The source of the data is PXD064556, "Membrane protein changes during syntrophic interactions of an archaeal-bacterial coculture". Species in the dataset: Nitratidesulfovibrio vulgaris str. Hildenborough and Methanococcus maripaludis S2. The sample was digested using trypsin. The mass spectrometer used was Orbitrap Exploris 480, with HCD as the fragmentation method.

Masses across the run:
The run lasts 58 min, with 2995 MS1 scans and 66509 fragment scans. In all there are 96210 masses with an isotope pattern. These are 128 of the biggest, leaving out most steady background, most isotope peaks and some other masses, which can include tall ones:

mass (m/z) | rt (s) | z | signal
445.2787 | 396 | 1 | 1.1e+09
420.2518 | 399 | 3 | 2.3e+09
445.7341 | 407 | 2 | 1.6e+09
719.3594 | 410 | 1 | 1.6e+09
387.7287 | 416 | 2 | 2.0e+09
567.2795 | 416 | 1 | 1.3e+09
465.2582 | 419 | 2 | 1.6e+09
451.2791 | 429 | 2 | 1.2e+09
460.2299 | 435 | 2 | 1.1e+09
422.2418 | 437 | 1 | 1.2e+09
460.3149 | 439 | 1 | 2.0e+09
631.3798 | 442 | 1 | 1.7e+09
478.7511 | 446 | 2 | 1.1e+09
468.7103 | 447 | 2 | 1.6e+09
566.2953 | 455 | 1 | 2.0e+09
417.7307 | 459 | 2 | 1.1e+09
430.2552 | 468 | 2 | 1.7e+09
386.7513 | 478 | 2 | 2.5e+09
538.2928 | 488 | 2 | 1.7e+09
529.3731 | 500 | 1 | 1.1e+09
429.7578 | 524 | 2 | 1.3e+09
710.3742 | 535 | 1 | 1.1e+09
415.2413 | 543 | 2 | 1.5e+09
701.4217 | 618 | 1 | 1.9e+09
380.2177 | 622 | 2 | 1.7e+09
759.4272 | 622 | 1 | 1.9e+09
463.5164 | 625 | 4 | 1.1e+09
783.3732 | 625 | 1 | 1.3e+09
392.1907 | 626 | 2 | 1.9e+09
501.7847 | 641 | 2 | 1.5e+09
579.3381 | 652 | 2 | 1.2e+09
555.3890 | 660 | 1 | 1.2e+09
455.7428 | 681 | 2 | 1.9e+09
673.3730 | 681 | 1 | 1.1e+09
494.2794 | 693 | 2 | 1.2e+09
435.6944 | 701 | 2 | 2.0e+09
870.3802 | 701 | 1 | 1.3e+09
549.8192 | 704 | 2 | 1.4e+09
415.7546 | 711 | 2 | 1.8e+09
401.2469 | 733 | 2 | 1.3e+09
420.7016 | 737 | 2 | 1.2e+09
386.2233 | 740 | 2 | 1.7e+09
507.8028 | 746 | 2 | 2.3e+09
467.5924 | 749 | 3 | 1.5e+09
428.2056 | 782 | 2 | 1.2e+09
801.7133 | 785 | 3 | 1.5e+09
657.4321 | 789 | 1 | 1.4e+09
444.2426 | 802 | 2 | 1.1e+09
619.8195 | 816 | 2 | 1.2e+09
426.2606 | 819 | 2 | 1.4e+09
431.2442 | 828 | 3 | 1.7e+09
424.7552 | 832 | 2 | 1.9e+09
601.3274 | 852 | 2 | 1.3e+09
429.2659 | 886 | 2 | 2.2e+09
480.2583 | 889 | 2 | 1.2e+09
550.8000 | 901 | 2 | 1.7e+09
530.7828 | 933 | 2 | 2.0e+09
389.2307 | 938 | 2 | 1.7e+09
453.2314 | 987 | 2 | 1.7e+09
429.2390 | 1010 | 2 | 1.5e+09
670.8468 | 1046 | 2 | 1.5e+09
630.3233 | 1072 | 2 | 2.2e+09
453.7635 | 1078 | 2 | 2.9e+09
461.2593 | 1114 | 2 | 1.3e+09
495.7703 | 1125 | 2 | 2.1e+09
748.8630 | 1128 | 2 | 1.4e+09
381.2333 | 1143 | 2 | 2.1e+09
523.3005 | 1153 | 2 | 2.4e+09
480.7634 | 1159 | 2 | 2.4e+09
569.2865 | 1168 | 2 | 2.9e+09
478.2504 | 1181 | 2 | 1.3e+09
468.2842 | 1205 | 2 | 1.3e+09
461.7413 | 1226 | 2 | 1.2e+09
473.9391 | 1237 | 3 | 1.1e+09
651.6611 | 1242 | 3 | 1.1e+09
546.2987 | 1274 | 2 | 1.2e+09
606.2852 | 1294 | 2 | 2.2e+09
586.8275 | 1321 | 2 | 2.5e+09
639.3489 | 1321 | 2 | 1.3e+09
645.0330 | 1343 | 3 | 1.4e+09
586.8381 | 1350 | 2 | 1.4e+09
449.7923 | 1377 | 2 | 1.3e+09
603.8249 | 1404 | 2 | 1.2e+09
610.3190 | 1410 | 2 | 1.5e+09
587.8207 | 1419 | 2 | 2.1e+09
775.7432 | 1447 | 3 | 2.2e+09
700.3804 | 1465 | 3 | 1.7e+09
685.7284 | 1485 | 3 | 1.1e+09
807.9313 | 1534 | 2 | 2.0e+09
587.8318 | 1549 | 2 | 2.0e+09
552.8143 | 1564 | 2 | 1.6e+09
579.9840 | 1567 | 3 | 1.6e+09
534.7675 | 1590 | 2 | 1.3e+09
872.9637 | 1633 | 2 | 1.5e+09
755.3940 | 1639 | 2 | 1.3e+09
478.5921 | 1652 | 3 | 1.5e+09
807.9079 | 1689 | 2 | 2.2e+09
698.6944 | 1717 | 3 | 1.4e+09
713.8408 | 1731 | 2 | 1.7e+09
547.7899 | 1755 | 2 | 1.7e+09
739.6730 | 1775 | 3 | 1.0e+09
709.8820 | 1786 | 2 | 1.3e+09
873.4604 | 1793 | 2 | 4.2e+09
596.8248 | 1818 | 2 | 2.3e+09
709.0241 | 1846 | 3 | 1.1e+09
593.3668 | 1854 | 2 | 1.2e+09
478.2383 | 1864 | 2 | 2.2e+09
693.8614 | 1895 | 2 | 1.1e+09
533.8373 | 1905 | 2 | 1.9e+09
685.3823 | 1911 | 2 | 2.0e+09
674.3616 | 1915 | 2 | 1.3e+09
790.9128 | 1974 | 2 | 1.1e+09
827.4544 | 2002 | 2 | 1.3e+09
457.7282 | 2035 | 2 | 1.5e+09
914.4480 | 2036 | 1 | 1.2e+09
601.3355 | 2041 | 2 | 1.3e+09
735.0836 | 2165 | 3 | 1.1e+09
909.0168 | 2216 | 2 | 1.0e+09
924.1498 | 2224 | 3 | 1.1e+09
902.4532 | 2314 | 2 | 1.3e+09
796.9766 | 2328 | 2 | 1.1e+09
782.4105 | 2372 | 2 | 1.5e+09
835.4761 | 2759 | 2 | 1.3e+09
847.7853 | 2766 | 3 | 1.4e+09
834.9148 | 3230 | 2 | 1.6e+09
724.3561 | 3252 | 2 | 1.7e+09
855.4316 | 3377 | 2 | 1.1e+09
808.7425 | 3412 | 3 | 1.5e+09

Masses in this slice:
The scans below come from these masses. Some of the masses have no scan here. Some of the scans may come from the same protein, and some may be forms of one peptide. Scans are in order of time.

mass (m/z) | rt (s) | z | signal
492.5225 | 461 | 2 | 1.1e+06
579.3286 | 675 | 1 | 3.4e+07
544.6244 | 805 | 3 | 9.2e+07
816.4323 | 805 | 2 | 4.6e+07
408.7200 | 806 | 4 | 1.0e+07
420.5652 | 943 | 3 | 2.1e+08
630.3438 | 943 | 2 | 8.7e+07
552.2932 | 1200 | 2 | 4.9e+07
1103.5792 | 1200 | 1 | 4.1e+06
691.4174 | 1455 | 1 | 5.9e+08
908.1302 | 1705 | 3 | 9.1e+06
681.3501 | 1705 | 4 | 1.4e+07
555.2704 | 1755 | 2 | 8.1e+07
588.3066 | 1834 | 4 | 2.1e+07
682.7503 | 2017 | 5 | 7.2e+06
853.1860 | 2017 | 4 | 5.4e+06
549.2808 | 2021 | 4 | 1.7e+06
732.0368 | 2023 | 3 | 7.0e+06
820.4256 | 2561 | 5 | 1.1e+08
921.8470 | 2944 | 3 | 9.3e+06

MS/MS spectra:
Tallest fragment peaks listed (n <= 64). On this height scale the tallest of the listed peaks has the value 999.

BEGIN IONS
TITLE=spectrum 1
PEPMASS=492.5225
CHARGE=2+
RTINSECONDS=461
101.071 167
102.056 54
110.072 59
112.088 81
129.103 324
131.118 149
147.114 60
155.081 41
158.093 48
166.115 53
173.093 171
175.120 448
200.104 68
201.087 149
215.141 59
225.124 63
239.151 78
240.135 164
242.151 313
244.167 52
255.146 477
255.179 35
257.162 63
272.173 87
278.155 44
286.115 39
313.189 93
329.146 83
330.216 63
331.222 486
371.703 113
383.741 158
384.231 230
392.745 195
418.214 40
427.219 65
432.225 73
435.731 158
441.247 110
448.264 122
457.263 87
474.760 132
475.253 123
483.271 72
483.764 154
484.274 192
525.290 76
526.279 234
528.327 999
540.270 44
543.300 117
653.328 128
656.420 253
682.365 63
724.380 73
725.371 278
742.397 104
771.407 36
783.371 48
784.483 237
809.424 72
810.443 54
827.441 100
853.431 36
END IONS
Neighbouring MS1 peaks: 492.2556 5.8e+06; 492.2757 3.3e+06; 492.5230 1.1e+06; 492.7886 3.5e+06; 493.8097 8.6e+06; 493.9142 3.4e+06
Explained peaks: -
Suggested sequence: unassigned

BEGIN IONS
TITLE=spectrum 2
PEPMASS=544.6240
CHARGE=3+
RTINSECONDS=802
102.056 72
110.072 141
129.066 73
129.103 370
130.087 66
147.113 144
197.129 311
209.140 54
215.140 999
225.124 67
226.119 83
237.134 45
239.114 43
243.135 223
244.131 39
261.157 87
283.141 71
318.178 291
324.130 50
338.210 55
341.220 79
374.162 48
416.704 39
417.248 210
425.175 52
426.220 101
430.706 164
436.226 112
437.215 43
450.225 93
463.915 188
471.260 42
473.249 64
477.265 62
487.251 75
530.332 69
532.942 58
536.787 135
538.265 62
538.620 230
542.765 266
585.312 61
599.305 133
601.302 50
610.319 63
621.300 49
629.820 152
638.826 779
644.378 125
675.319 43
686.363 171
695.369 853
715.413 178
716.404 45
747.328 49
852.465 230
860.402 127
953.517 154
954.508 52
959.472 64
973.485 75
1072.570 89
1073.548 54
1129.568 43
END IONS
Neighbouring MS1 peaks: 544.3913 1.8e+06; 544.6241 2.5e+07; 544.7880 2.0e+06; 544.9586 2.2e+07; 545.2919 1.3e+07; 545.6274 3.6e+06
Explained peaks: 102.056 = a1; 110.072 = immonium H; 129.103 = y1-H2O; 130.087 = y1-NH3; 147.113 = y1; 215.140 = a2; 225.124 = b2-H2O; 239.114 = int. HT; 243.135 = b2; 244.131 = y2-NH3; 261.157 = y2; 318.178 = y3; 324.130 = int. GEH; 338.210 = b3-H2O; 417.248 = y4; 426.220 = y12+++; 437.215 = int. LGEH; 450.225 = b8-H2O++; 463.915 = y13+++; 477.265 = y9++; 530.332 = y5; 536.787 = y10-H2O++; 538.620 = prec-H2O+++; 542.765 = b10-H2O++; 599.305 = b11-H2O++; 610.319 = y11++; 629.820 = y12-H2O++; 638.826 = y12++; 644.378 = y6; 686.363 = b13++; 695.369 = y13++; 715.413 = y7; 852.465 = y8; 953.517 = y9; 1072.570 = y10-H2O; 1073.548 = y10-NH3
Suggested sequence: EILGEHTHANIVGNK
Probability correct: 99%

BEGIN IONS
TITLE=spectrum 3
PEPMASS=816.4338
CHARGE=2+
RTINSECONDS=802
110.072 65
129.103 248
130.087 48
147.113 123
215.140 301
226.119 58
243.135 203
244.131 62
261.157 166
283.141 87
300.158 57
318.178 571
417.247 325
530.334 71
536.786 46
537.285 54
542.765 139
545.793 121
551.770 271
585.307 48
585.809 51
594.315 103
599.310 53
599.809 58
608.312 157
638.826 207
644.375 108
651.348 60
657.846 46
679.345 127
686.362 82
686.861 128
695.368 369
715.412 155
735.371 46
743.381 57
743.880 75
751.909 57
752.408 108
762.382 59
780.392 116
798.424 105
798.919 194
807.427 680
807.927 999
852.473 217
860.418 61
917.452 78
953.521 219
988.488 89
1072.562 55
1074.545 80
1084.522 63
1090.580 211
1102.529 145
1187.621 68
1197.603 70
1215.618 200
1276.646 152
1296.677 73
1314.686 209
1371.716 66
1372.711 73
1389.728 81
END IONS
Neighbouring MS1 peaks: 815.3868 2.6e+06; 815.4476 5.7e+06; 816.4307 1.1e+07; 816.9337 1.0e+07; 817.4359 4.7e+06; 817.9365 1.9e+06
Same neutral mass as scan 2, at another charge and at about the same time. Recurring here: scan 2's y4, y5, y6, y7, y8, y9, y12++ and y13++.
Explained peaks: 110.072 = immonium H; 129.103 = y1-H2O; 130.087 = y1-NH3; 147.113 = y1; 215.140 = a2; 243.135 = b2; 244.131 = y2-NH3; 261.157 = y2; 300.158 = int. LGE; 318.178 = y3; 417.247 = y4; 530.334 = y5; 536.786 = y10-H2O++; 537.285 = y10-NH3++; 542.765 = b10-H2O++; 545.793 = y10++; 551.770 = b10++; 599.310 = b11-H2O++; 599.809 = b11-H2O++ 13C; 608.312 = b11++; 638.826 = y12++; 644.375 = y6; 651.348 = a6; 657.846 = b12++; 679.345 = b6; 686.362 = b13++; 686.861 = y13-NH3++; 695.368 = y13++; 715.412 = y7; 743.381 = b14++; 743.880 = b14++ 13C; 751.909 = y14++; 762.382 = b7-H2O; 780.392 = b7; 807.427 = prec-H2O++; 807.927 = prec-H2O++ 13C; 852.473 = y8; 917.452 = b8; 953.521 = y9; 988.488 = b9; 1072.562 = y10-H2O; 1084.522 = b10-H2O; 1090.580 = y10; 1102.529 = b10; 1187.621 = a11; 1197.603 = b11-H2O; 1215.618 = b11; 1276.646 = y12; 1296.677 = b12-H2O; 1314.686 = b12; 1371.716 = b13; 1372.711 = y13-NH3; 1389.728 = y13
Suggested sequence: EILGEHTHANIVGNK
Probability correct: 99%

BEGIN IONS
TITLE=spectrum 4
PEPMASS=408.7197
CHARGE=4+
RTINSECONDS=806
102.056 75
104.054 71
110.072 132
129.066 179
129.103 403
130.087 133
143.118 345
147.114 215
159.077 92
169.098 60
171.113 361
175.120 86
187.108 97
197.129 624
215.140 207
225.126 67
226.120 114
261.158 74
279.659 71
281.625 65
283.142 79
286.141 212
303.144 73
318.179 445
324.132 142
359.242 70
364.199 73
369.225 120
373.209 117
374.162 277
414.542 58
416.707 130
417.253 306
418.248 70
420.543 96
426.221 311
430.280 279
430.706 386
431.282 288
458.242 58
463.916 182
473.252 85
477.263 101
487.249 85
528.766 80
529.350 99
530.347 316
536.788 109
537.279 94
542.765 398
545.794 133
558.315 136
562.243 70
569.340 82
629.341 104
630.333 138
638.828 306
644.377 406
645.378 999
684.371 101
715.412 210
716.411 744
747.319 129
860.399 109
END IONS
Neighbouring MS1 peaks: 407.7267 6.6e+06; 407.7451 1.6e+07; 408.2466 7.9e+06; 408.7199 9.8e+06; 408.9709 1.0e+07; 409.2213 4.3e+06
The same neutral mass as scan 2, in a different charge state and at about the same time. Shared peaks include that scan's y2, y3, y6, y7, y9++, y12++, y12+++ and y13+++.
Explained peaks: 102.056 = a1; 110.072 = immonium H; 129.103 = y1-H2O; 130.087 = y1-NH3; 147.114 = y1; 215.140 = a2; 225.126 = b2-H2O; 261.158 = y2; 318.179 = y3; 324.132 = int. GEH; 364.199 = y10+++; 426.221 = y12+++; 463.916 = y13+++; 477.263 = y9++; 536.788 = y10-H2O++; 537.279 = y10-NH3++; 542.765 = b10-H2O++; 545.794 = y10++; 638.828 = y12++; 644.377 = y6; 715.412 = y7
Suggested sequence: EILGEHTHANIVGNK
Probability correct: 99%
Probably mixed in: VADVAIAR (2+, m/z 407.75): 171.113 = b2; 175.120 = y1; 286.141 = b3; 359.242 = y3; 430.280 = y4; 529.350 = y5

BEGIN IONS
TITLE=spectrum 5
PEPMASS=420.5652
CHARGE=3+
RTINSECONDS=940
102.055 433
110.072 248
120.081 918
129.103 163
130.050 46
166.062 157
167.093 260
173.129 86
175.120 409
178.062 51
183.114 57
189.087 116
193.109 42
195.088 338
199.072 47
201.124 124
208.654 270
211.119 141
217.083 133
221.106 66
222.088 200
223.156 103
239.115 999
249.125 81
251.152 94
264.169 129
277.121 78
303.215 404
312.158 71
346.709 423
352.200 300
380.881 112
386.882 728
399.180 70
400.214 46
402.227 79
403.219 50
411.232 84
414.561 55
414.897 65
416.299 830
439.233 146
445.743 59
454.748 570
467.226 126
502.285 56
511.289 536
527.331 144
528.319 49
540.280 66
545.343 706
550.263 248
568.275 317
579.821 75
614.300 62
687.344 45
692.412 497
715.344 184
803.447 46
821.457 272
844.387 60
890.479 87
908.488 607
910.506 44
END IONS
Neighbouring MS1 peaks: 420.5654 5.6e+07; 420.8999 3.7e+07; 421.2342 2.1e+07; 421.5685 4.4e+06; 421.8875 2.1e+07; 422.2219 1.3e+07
Explained peaks: 102.055 = immonium E; 110.072 = immonium H; 120.081 = immonium F; 173.129 = int. IS-CO; 175.120 = y1; 183.114 = int. IS-H2O; 189.087 = int. SE-CO; 199.072 = int. SE-H2O; 201.124 = int. IS; 208.654 = y3++; 211.119 = a2; 217.083 = int. SE; 221.106 = b2-H2O; 223.156 = int. HI-CO; 239.115 = b2; 249.125 = int. EF-CO; 251.152 = int. HI; 264.169 = y4-H2O++; 277.121 = int. EF; 303.215 = y2; 346.709 = y5++; 352.200 = b3; 386.882 = y9+++; 402.227 = y6-H2O++; 411.232 = y6++; 414.561 = prec-H2O+++; 414.897 = prec-H2O+++ 13C; 416.299 = y3; 439.233 = b4; 445.743 = y7-H2O++; 454.748 = y7++; 467.226 = int. HISE; 502.285 = y8-H2O++; 511.289 = y8++; 527.331 = y4-H2O; 528.319 = y4-NH3; 540.280 = a5; 545.343 = y4; 550.263 = b5-H2O; 568.275 = b5; 579.821 = y9++; 692.412 = y5; 715.344 = b6; 803.447 = y6-H2O; 821.457 = y6; 844.387 = b7; 890.479 = y7-H2O; 908.488 = y7
Suggested sequence: THISEFELKR
Probability correct: 99%

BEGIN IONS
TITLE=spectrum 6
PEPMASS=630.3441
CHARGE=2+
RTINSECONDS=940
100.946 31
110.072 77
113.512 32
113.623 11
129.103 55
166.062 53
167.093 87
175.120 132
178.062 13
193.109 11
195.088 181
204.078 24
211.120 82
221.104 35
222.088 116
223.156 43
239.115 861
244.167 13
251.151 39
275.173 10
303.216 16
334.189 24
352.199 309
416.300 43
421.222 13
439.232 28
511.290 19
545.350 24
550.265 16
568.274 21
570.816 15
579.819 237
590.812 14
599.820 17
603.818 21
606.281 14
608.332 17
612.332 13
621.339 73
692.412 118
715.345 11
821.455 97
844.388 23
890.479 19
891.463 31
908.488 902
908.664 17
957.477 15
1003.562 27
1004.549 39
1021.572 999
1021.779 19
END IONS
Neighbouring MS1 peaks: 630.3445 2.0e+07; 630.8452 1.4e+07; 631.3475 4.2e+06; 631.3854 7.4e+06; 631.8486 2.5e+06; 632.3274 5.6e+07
Same neutral mass as scan 5, in a different charge state and at about the same time. Recurring here: that scan's y1, y2, y3, y5, y6, y7, y8++ and y9++.
Explained peaks: 110.072 = immonium H; 175.120 = y1; 211.120 = a2; 221.104 = b2-H2O; 223.156 = int. HI-CO; 239.115 = b2; 251.151 = int. HI; 303.216 = y2; 334.189 = b3-H2O; 352.199 = b3; 416.300 = y3; 421.222 = b4-H2O; 439.232 = b4; 511.290 = y8++; 550.265 = b5-H2O; 568.274 = b5; 570.816 = y9-H2O++; 579.819 = y9++; 621.339 = prec-H2O++; 692.412 = y5; 715.345 = b6; 821.455 = y6; 844.388 = b7; 890.479 = y7-H2O; 891.463 = y7-NH3; 908.488 = y7; 957.477 = b8; 1003.562 = y8-H2O; 1004.549 = y8-NH3; 1021.572 = y8
Suggested sequence: THISEFELKR
Probability correct: 99%

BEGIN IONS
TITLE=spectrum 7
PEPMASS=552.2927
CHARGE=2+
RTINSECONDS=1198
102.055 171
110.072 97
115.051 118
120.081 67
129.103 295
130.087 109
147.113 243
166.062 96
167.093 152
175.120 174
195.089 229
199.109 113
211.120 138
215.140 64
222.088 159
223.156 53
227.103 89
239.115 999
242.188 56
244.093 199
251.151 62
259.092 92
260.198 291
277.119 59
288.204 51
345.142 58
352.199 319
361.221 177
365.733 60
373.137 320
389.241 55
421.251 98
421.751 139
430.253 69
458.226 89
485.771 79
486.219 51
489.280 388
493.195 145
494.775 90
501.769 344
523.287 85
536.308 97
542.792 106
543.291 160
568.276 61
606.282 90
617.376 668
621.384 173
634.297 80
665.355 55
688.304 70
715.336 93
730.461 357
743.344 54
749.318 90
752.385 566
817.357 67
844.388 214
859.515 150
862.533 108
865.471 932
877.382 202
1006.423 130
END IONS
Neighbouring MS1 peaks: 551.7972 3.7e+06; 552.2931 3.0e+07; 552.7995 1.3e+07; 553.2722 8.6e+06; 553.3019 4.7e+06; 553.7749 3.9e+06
Against scan 6, the neutral mass is about 156.10 Da lighter. The peaks in common include scan 6's b2, b3, b5 and b7. Shifted by that mass: that scan's y2 to 147.113 (y1 here), y3 to 260.198 (y2 here), y5 to 536.308 (y4 here), y6 to 665.355 (y5 here), y7 to 752.385 (y6 here).
Explained peaks: 102.055 = immonium E; 110.072 = immonium H; 120.081 = immonium F; 129.103 = y1-H2O; 130.087 = y1-NH3; 147.113 = y1; 211.120 = a2; 223.156 = int. HI-CO; 239.115 = b2; 242.188 = y2-H2O; 251.151 = int. HI; 260.198 = y2; 277.119 = int. EF; 352.199 = b3; 389.241 = y3; 493.195 = int. SEFE; 501.769 = y8++; 536.308 = y4; 543.291 = prec-H2O++; 568.276 = b5; 665.355 = y5; 752.385 = y6; 844.388 = b7; 865.471 = y7
Suggested sequence: THISEFELK
Probability correct: 99%

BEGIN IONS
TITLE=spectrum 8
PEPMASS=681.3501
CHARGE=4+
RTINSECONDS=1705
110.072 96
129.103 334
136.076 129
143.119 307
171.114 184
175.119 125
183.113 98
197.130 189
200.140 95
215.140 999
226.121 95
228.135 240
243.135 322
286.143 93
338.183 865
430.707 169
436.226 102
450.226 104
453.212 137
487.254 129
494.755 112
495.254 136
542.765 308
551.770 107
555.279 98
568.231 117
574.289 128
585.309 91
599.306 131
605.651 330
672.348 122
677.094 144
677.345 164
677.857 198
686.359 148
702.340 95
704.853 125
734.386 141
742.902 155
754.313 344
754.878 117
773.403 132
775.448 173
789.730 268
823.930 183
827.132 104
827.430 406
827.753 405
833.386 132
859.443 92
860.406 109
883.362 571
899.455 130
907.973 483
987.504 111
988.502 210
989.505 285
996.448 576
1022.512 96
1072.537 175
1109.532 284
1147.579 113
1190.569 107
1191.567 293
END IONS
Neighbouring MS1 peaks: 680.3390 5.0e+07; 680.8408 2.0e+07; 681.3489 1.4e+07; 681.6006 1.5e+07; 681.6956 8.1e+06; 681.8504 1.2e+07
Relative to scan 3, this peptide measures about 1090.52 Da heavier. Recurring here: scan 3's b2, b9, b10++ and b13++.
Explained peaks: 110.072 = immonium H; 136.076 = immonium Y; 143.119 = int. LG-CO; 171.114 = int. LG; 175.119 = y1; 200.140 = int. NI-CO; 215.140 = a2; 228.135 = int. NI; 243.135 = b2; 338.183 = y2; 450.226 = b8-H2O++; 453.212 = y3; 494.755 = b9++; 495.254 = b9++ 13C; 542.765 = b10-H2O++; 551.770 = b10++; 555.279 = y8++; 568.231 = y4; 599.306 = b11-H2O++; 677.094 = prec-NH3++++; 677.345 = b13-H2O++; 677.857 = b13-NH3++; 686.359 = b13++; 704.853 = y11++; 734.386 = b14-H2O++; 754.313 = y5; 789.730 = y20+++; 827.430 = y21+++; 859.443 = y14-NH3++; 883.362 = y6; 899.455 = b8-H2O; 988.502 = b9; 996.448 = y7; 1022.512 = y17++; 1109.532 = y8
Suggested sequence: EILGEHTHANIVGNKLIEWDDYR
Probability correct: 99%

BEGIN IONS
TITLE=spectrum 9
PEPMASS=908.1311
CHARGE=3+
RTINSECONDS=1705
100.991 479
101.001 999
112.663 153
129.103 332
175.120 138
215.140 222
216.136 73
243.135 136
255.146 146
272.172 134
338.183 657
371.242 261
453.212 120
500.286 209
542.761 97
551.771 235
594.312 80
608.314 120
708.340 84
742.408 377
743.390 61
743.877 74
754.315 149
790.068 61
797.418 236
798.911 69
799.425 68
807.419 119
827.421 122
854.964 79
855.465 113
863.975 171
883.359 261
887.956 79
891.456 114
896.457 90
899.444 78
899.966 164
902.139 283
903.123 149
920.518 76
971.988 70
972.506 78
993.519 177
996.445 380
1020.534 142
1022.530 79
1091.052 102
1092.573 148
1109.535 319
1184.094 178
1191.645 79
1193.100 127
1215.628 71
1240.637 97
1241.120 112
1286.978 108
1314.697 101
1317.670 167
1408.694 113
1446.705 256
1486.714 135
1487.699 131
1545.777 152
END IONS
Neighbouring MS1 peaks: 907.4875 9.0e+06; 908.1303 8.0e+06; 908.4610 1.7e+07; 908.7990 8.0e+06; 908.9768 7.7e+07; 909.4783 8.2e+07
The same neutral mass as scan 8, in a different charge state and at about the same time. Recurring here: that scan's y2, y3, y5, y6, y7, y8, y17++ and y21+++.
Explained peaks: 175.120 = y1; 215.140 = a2; 243.135 = b2; 338.183 = y2; 453.212 = y3; 542.761 = b10-H2O++; 551.771 = b10++; 608.314 = b11++; 743.390 = b14++; 754.315 = y5; 798.911 = b15-NH3++; 807.419 = b15++; 827.421 = y21+++; 854.964 = b16-H2O++; 855.465 = b16-NH3++; 863.975 = b16++; 883.359 = y6; 899.444 = b8-H2O; 902.139 = prec-H2O+++; 920.518 = b17++; 971.988 = y16++; 996.445 = y7; 1022.530 = y17++; 1091.052 = y18++; 1109.535 = y8; 1184.094 = y20++; 1193.100 = b21++; 1215.628 = b11; 1240.637 = y21++; 1314.697 = b12; 1408.694 = y11
Suggested sequence: EILGEHTHANIVGNKLIEWDDYR
Probability correct: 99%
Probably mixed in: GFEQFVVGRPAEEVPR (2+, m/z 908.98): 272.172 = y2; 371.242 = y3; 500.286 = y4; 708.340 = b6; 797.418 = y7; 1020.534 = b9; 1317.670 = b12; 1446.705 = b13; 1545.777 = b14

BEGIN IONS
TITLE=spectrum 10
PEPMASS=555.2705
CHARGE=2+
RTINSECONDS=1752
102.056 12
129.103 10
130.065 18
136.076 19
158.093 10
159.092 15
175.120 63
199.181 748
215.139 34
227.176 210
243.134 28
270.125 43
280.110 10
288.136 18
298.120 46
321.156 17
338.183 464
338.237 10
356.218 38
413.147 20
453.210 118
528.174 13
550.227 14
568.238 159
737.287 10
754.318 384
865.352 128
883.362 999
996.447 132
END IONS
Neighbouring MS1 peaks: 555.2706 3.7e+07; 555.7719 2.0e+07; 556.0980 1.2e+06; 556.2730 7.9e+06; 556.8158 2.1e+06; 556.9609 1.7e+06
Compared with scan 8, the neutral mass is about 1612.84 Da lighter. Recurring here: that scan's y1, y2, y3, y4, y5, y6 and y7.
Explained peaks: 102.056 = immonium E; 136.076 = immonium Y; 158.093 = y1-NH3; 159.092 = immonium W; 175.120 = y1; 199.181 = a2; 215.139 = int. IE-CO; 227.176 = b2; 243.134 = int. IE; 321.156 = y2-NH3; 338.183 = y2; 356.218 = b3; 453.210 = y3; 550.227 = y4-H2O; 568.238 = y4; 737.287 = y5-NH3; 754.318 = y5; 865.352 = y6-H2O; 883.362 = y6; 996.447 = y7
Suggested sequence: LIEWDDYR
Probability correct: 99%

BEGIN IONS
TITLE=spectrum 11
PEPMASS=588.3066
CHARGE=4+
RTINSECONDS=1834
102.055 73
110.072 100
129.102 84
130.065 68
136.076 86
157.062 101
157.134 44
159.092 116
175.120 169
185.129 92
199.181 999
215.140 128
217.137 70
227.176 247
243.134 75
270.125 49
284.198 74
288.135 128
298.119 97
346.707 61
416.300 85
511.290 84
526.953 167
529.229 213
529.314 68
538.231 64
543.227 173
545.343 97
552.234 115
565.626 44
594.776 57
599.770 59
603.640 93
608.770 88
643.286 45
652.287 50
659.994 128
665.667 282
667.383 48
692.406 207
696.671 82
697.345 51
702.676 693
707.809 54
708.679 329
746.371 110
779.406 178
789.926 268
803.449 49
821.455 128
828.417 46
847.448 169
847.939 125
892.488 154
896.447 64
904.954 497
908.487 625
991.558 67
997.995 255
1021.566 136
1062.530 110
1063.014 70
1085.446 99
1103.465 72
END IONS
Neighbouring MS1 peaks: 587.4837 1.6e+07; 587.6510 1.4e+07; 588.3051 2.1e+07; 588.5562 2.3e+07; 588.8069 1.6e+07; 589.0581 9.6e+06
Against scan 5, the neutral mass is about 1090.52 Da heavier. Shared peaks include that scan's y1, y3, y4, y5, y5++, y6, y7 and y8++.
Explained peaks: 102.055 = immonium E; 110.072 = immonium H; 136.076 = immonium Y; 159.092 = immonium W; 175.120 = y1; 199.181 = a2; 215.140 = int. IE-CO; 227.176 = b2; 243.134 = int. IE; 346.707 = y5++; 416.300 = y3; 511.290 = y8++; 526.953 = y12+++; 545.343 = y4; 603.640 = y14+++; 665.667 = y15+++; 692.406 = y5; 708.679 = y16+++; 746.371 = y17+++; 789.926 = y12++; 803.449 = y6-H2O; 821.455 = y6; 847.448 = y13++; 896.447 = y14-NH3++; 904.954 = y14++; 908.487 = y7; 997.995 = y15++; 1021.566 = y8
Suggested sequence: LIEWDDYRTHISEFELKR
Probability correct: 99%

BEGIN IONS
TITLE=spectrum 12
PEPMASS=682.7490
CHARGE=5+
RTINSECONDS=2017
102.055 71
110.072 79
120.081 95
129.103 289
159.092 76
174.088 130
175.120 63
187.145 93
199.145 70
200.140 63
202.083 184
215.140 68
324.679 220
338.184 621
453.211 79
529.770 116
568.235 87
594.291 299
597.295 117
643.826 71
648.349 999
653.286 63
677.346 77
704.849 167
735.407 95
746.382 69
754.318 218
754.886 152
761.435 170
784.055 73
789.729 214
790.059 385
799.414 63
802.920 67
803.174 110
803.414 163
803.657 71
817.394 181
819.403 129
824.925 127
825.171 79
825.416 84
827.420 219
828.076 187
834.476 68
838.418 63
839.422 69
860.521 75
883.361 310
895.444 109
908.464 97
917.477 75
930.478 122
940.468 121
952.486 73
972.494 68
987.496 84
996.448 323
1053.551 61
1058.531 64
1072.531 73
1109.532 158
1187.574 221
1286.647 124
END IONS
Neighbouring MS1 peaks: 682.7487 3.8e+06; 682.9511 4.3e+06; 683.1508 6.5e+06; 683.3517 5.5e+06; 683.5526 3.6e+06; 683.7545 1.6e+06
Compared with scan 9, this peptide measures about 687.34 Da heavier. Shared peaks include that scan's y1, y2, y3, y5, y6, y7, y8 and y21+++. Shifted by that mass, divided by the ion's charge: that scan's b2 to 930.478 (b8 here), b10++ to 895.444 (b16++ here).
Explained peaks: 102.055 = immonium E; 110.072 = immonium H; 159.092 = immonium W; 174.088 = a2; 175.120 = y1; 202.083 = b2; 338.184 = y2; 453.211 = y3; 568.235 = y4; 597.295 = b16+++; 704.849 = y11++; 754.318 = y5; 789.729 = y20+++; 790.059 = y20+++ 13C; 817.394 = b7; 827.420 = y21+++; 838.418 = b15++; 883.361 = y6; 895.444 = b16++; 930.478 = b8; 996.448 = y7; 1109.532 = y8
Suggested sequence: NSNLMKEILGEHTHANIVGNKLIEWDDYR
Probability correct: 99%
Probably mixed in: TLEGRDFPAAEVIPFASAR (3+, m/z 683.03): 215.140 = b2; 648.349 = y6; 761.435 = y7; 819.403 = b7; 987.496 = b9; 1058.531 = b10; 1187.574 = b11; 1286.647 = b12

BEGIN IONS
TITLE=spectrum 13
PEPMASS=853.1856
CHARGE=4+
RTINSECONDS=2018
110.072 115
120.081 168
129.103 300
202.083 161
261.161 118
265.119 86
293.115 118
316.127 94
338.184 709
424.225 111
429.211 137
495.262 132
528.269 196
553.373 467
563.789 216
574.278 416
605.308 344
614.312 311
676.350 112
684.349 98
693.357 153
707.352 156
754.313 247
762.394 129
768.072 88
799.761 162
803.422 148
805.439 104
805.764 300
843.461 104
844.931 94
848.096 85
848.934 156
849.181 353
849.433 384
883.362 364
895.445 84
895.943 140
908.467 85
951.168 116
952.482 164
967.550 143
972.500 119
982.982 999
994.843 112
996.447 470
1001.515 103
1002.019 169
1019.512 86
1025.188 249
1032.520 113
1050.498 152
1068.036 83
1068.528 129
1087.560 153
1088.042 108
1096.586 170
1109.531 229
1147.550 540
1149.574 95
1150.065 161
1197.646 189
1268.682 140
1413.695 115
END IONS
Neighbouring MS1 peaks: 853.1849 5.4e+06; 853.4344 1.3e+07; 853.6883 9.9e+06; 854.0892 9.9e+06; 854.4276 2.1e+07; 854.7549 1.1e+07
Same neutral mass as scan 12, at another charge and at about the same time. Shared peaks include scan 12's b2, b16++, y2, y5, y6, y7 and y8.
Explained peaks: 110.072 = immonium H; 202.083 = b2; 316.127 = b3; 338.184 = y2; 429.211 = b4; 754.313 = y5; 848.934 = prec-NH3++++; 849.181 = prec-NH3++++ 13C; 849.433 = prec-NH3++++ 13C2; 883.362 = y6; 895.445 = b16++; 895.943 = b16++ 13C; 996.447 = y7; 1001.515 = b18++; 1002.019 = b18++ 13C; 1109.531 = y8
Suggested sequence: NSNLMKEILGEHTHANIVGNKLIEWDDYR
Probability correct: 90%

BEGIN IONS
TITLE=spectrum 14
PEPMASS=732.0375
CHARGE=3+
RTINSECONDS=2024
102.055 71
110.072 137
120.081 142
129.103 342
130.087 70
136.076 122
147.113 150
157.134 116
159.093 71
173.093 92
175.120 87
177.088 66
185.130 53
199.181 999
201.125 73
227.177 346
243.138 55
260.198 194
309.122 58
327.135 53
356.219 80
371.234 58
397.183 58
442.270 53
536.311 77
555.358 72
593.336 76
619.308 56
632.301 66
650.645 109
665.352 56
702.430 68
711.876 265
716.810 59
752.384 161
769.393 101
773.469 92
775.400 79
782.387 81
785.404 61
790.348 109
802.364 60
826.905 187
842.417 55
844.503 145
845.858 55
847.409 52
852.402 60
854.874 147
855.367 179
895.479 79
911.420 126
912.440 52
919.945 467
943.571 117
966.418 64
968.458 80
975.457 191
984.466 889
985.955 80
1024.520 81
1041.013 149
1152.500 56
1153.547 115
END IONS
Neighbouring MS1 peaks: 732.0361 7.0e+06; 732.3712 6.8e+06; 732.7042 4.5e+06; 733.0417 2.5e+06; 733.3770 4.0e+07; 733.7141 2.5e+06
Relative to scan 11, the neutral mass is about 156.11 Da lighter. Shared peaks include that scan's b2. Shifted by that mass, divided by the ion's charge: scan 11's y3 to 260.198 (y2 here), y5 to 536.311 (y4 here), y6 to 665.352 (y5 here), y7 to 752.384 (y6 here), y12++ to 711.876 (y11++ here).
Explained peaks: 102.055 = immonium E; 110.072 = immonium H; 120.081 = immonium F; 129.103 = y1-H2O; 130.087 = y1-NH3; 136.076 = immonium Y; 147.113 = y1; 159.093 = immonium W; 199.181 = a2; 201.125 = int. IS; 227.177 = b2; 260.198 = y2; 356.219 = b3; 371.234 = y3-H2O; 536.311 = y4; 665.352 = y5; 711.876 = y11++; 752.384 = y6; 769.393 = y12++; 826.905 = y13++; 911.420 = y14-NH3++; 919.945 = y14++; 975.457 = y15-H2O++; 984.466 = y15++; 1041.013 = y16++
Suggested sequence: LIEWDDYRTHISEFELK
Probability correct: 99%

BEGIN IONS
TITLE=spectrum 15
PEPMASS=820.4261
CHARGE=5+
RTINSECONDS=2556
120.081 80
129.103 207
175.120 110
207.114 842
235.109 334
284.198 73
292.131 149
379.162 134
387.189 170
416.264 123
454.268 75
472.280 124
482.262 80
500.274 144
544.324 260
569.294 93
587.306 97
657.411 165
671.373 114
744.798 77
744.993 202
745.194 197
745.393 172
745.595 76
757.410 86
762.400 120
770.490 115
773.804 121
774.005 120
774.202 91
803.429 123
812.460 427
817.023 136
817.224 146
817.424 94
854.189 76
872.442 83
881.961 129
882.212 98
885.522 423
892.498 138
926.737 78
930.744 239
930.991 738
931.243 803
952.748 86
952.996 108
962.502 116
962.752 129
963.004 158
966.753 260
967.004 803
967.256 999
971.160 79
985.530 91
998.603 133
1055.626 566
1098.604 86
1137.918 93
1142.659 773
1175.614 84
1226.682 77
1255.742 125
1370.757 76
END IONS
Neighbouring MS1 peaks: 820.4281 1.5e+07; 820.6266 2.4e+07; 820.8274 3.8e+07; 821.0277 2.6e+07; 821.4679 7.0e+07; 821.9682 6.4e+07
Explained peaks: -
Suggested sequence: no confident match

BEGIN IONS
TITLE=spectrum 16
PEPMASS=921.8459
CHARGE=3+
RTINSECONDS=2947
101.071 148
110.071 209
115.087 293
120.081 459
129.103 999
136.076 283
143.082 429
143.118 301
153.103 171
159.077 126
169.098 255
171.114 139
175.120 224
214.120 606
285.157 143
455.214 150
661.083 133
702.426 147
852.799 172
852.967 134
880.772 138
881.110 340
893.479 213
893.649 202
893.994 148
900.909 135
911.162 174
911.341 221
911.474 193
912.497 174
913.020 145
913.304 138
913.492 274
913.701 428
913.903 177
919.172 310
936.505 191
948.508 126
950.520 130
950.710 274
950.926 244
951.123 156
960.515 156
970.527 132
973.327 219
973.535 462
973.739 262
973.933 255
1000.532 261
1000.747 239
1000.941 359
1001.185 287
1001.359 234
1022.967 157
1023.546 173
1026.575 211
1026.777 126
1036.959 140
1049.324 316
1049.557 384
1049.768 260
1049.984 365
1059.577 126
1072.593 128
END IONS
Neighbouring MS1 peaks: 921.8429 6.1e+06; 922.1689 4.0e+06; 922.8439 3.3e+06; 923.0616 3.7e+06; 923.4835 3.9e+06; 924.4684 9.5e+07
Explained peaks: -
Suggested sequence: no reliable match

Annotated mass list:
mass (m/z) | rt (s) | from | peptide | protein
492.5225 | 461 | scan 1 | unassigned | -
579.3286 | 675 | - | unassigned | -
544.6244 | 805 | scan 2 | EILGEHTHANIVGNK | glnA
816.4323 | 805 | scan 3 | EILGEHTHANIVGNK | glnA
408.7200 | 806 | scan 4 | EILGEHTHANIVGNK | glnA
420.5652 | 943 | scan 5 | THISEFELKR | glnA
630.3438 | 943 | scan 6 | THISEFELKR | glnA
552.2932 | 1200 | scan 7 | THISEFELK | glnA
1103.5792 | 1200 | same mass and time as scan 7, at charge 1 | THISEFELK | glnA
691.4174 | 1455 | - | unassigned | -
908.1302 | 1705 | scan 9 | EILGEHTHANIVGNKLIEWDDYR | glnA
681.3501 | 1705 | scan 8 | EILGEHTHANIVGNKLIEWDDYR | glnA
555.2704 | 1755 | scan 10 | LIEWDDYR | glnA
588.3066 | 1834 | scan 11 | LIEWDDYRTHISEFELKR | glnA
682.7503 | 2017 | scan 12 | NSNLMKEILGEHTHANIVGNKLIEWDDYR | glnA
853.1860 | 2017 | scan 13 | NSNLMKEILGEHTHANIVGNKLIEWDDYR | glnA
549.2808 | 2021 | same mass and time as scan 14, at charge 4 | LIEWDDYRTHISEFELK | glnA
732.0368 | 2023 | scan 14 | LIEWDDYRTHISEFELK | glnA
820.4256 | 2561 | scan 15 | unassigned | -
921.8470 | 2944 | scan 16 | unassigned | -

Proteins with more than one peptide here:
- Scans 2, 3, 4, 5, 6, 7, 8, 9, 10, 11, 12, 13 and 14: 8 peptides of Glutamine synthetase, type I (glnA, Q725N2, Nitratidesulfovibrio vulgaris). These scans cover residues 404-442 of its 447 residues.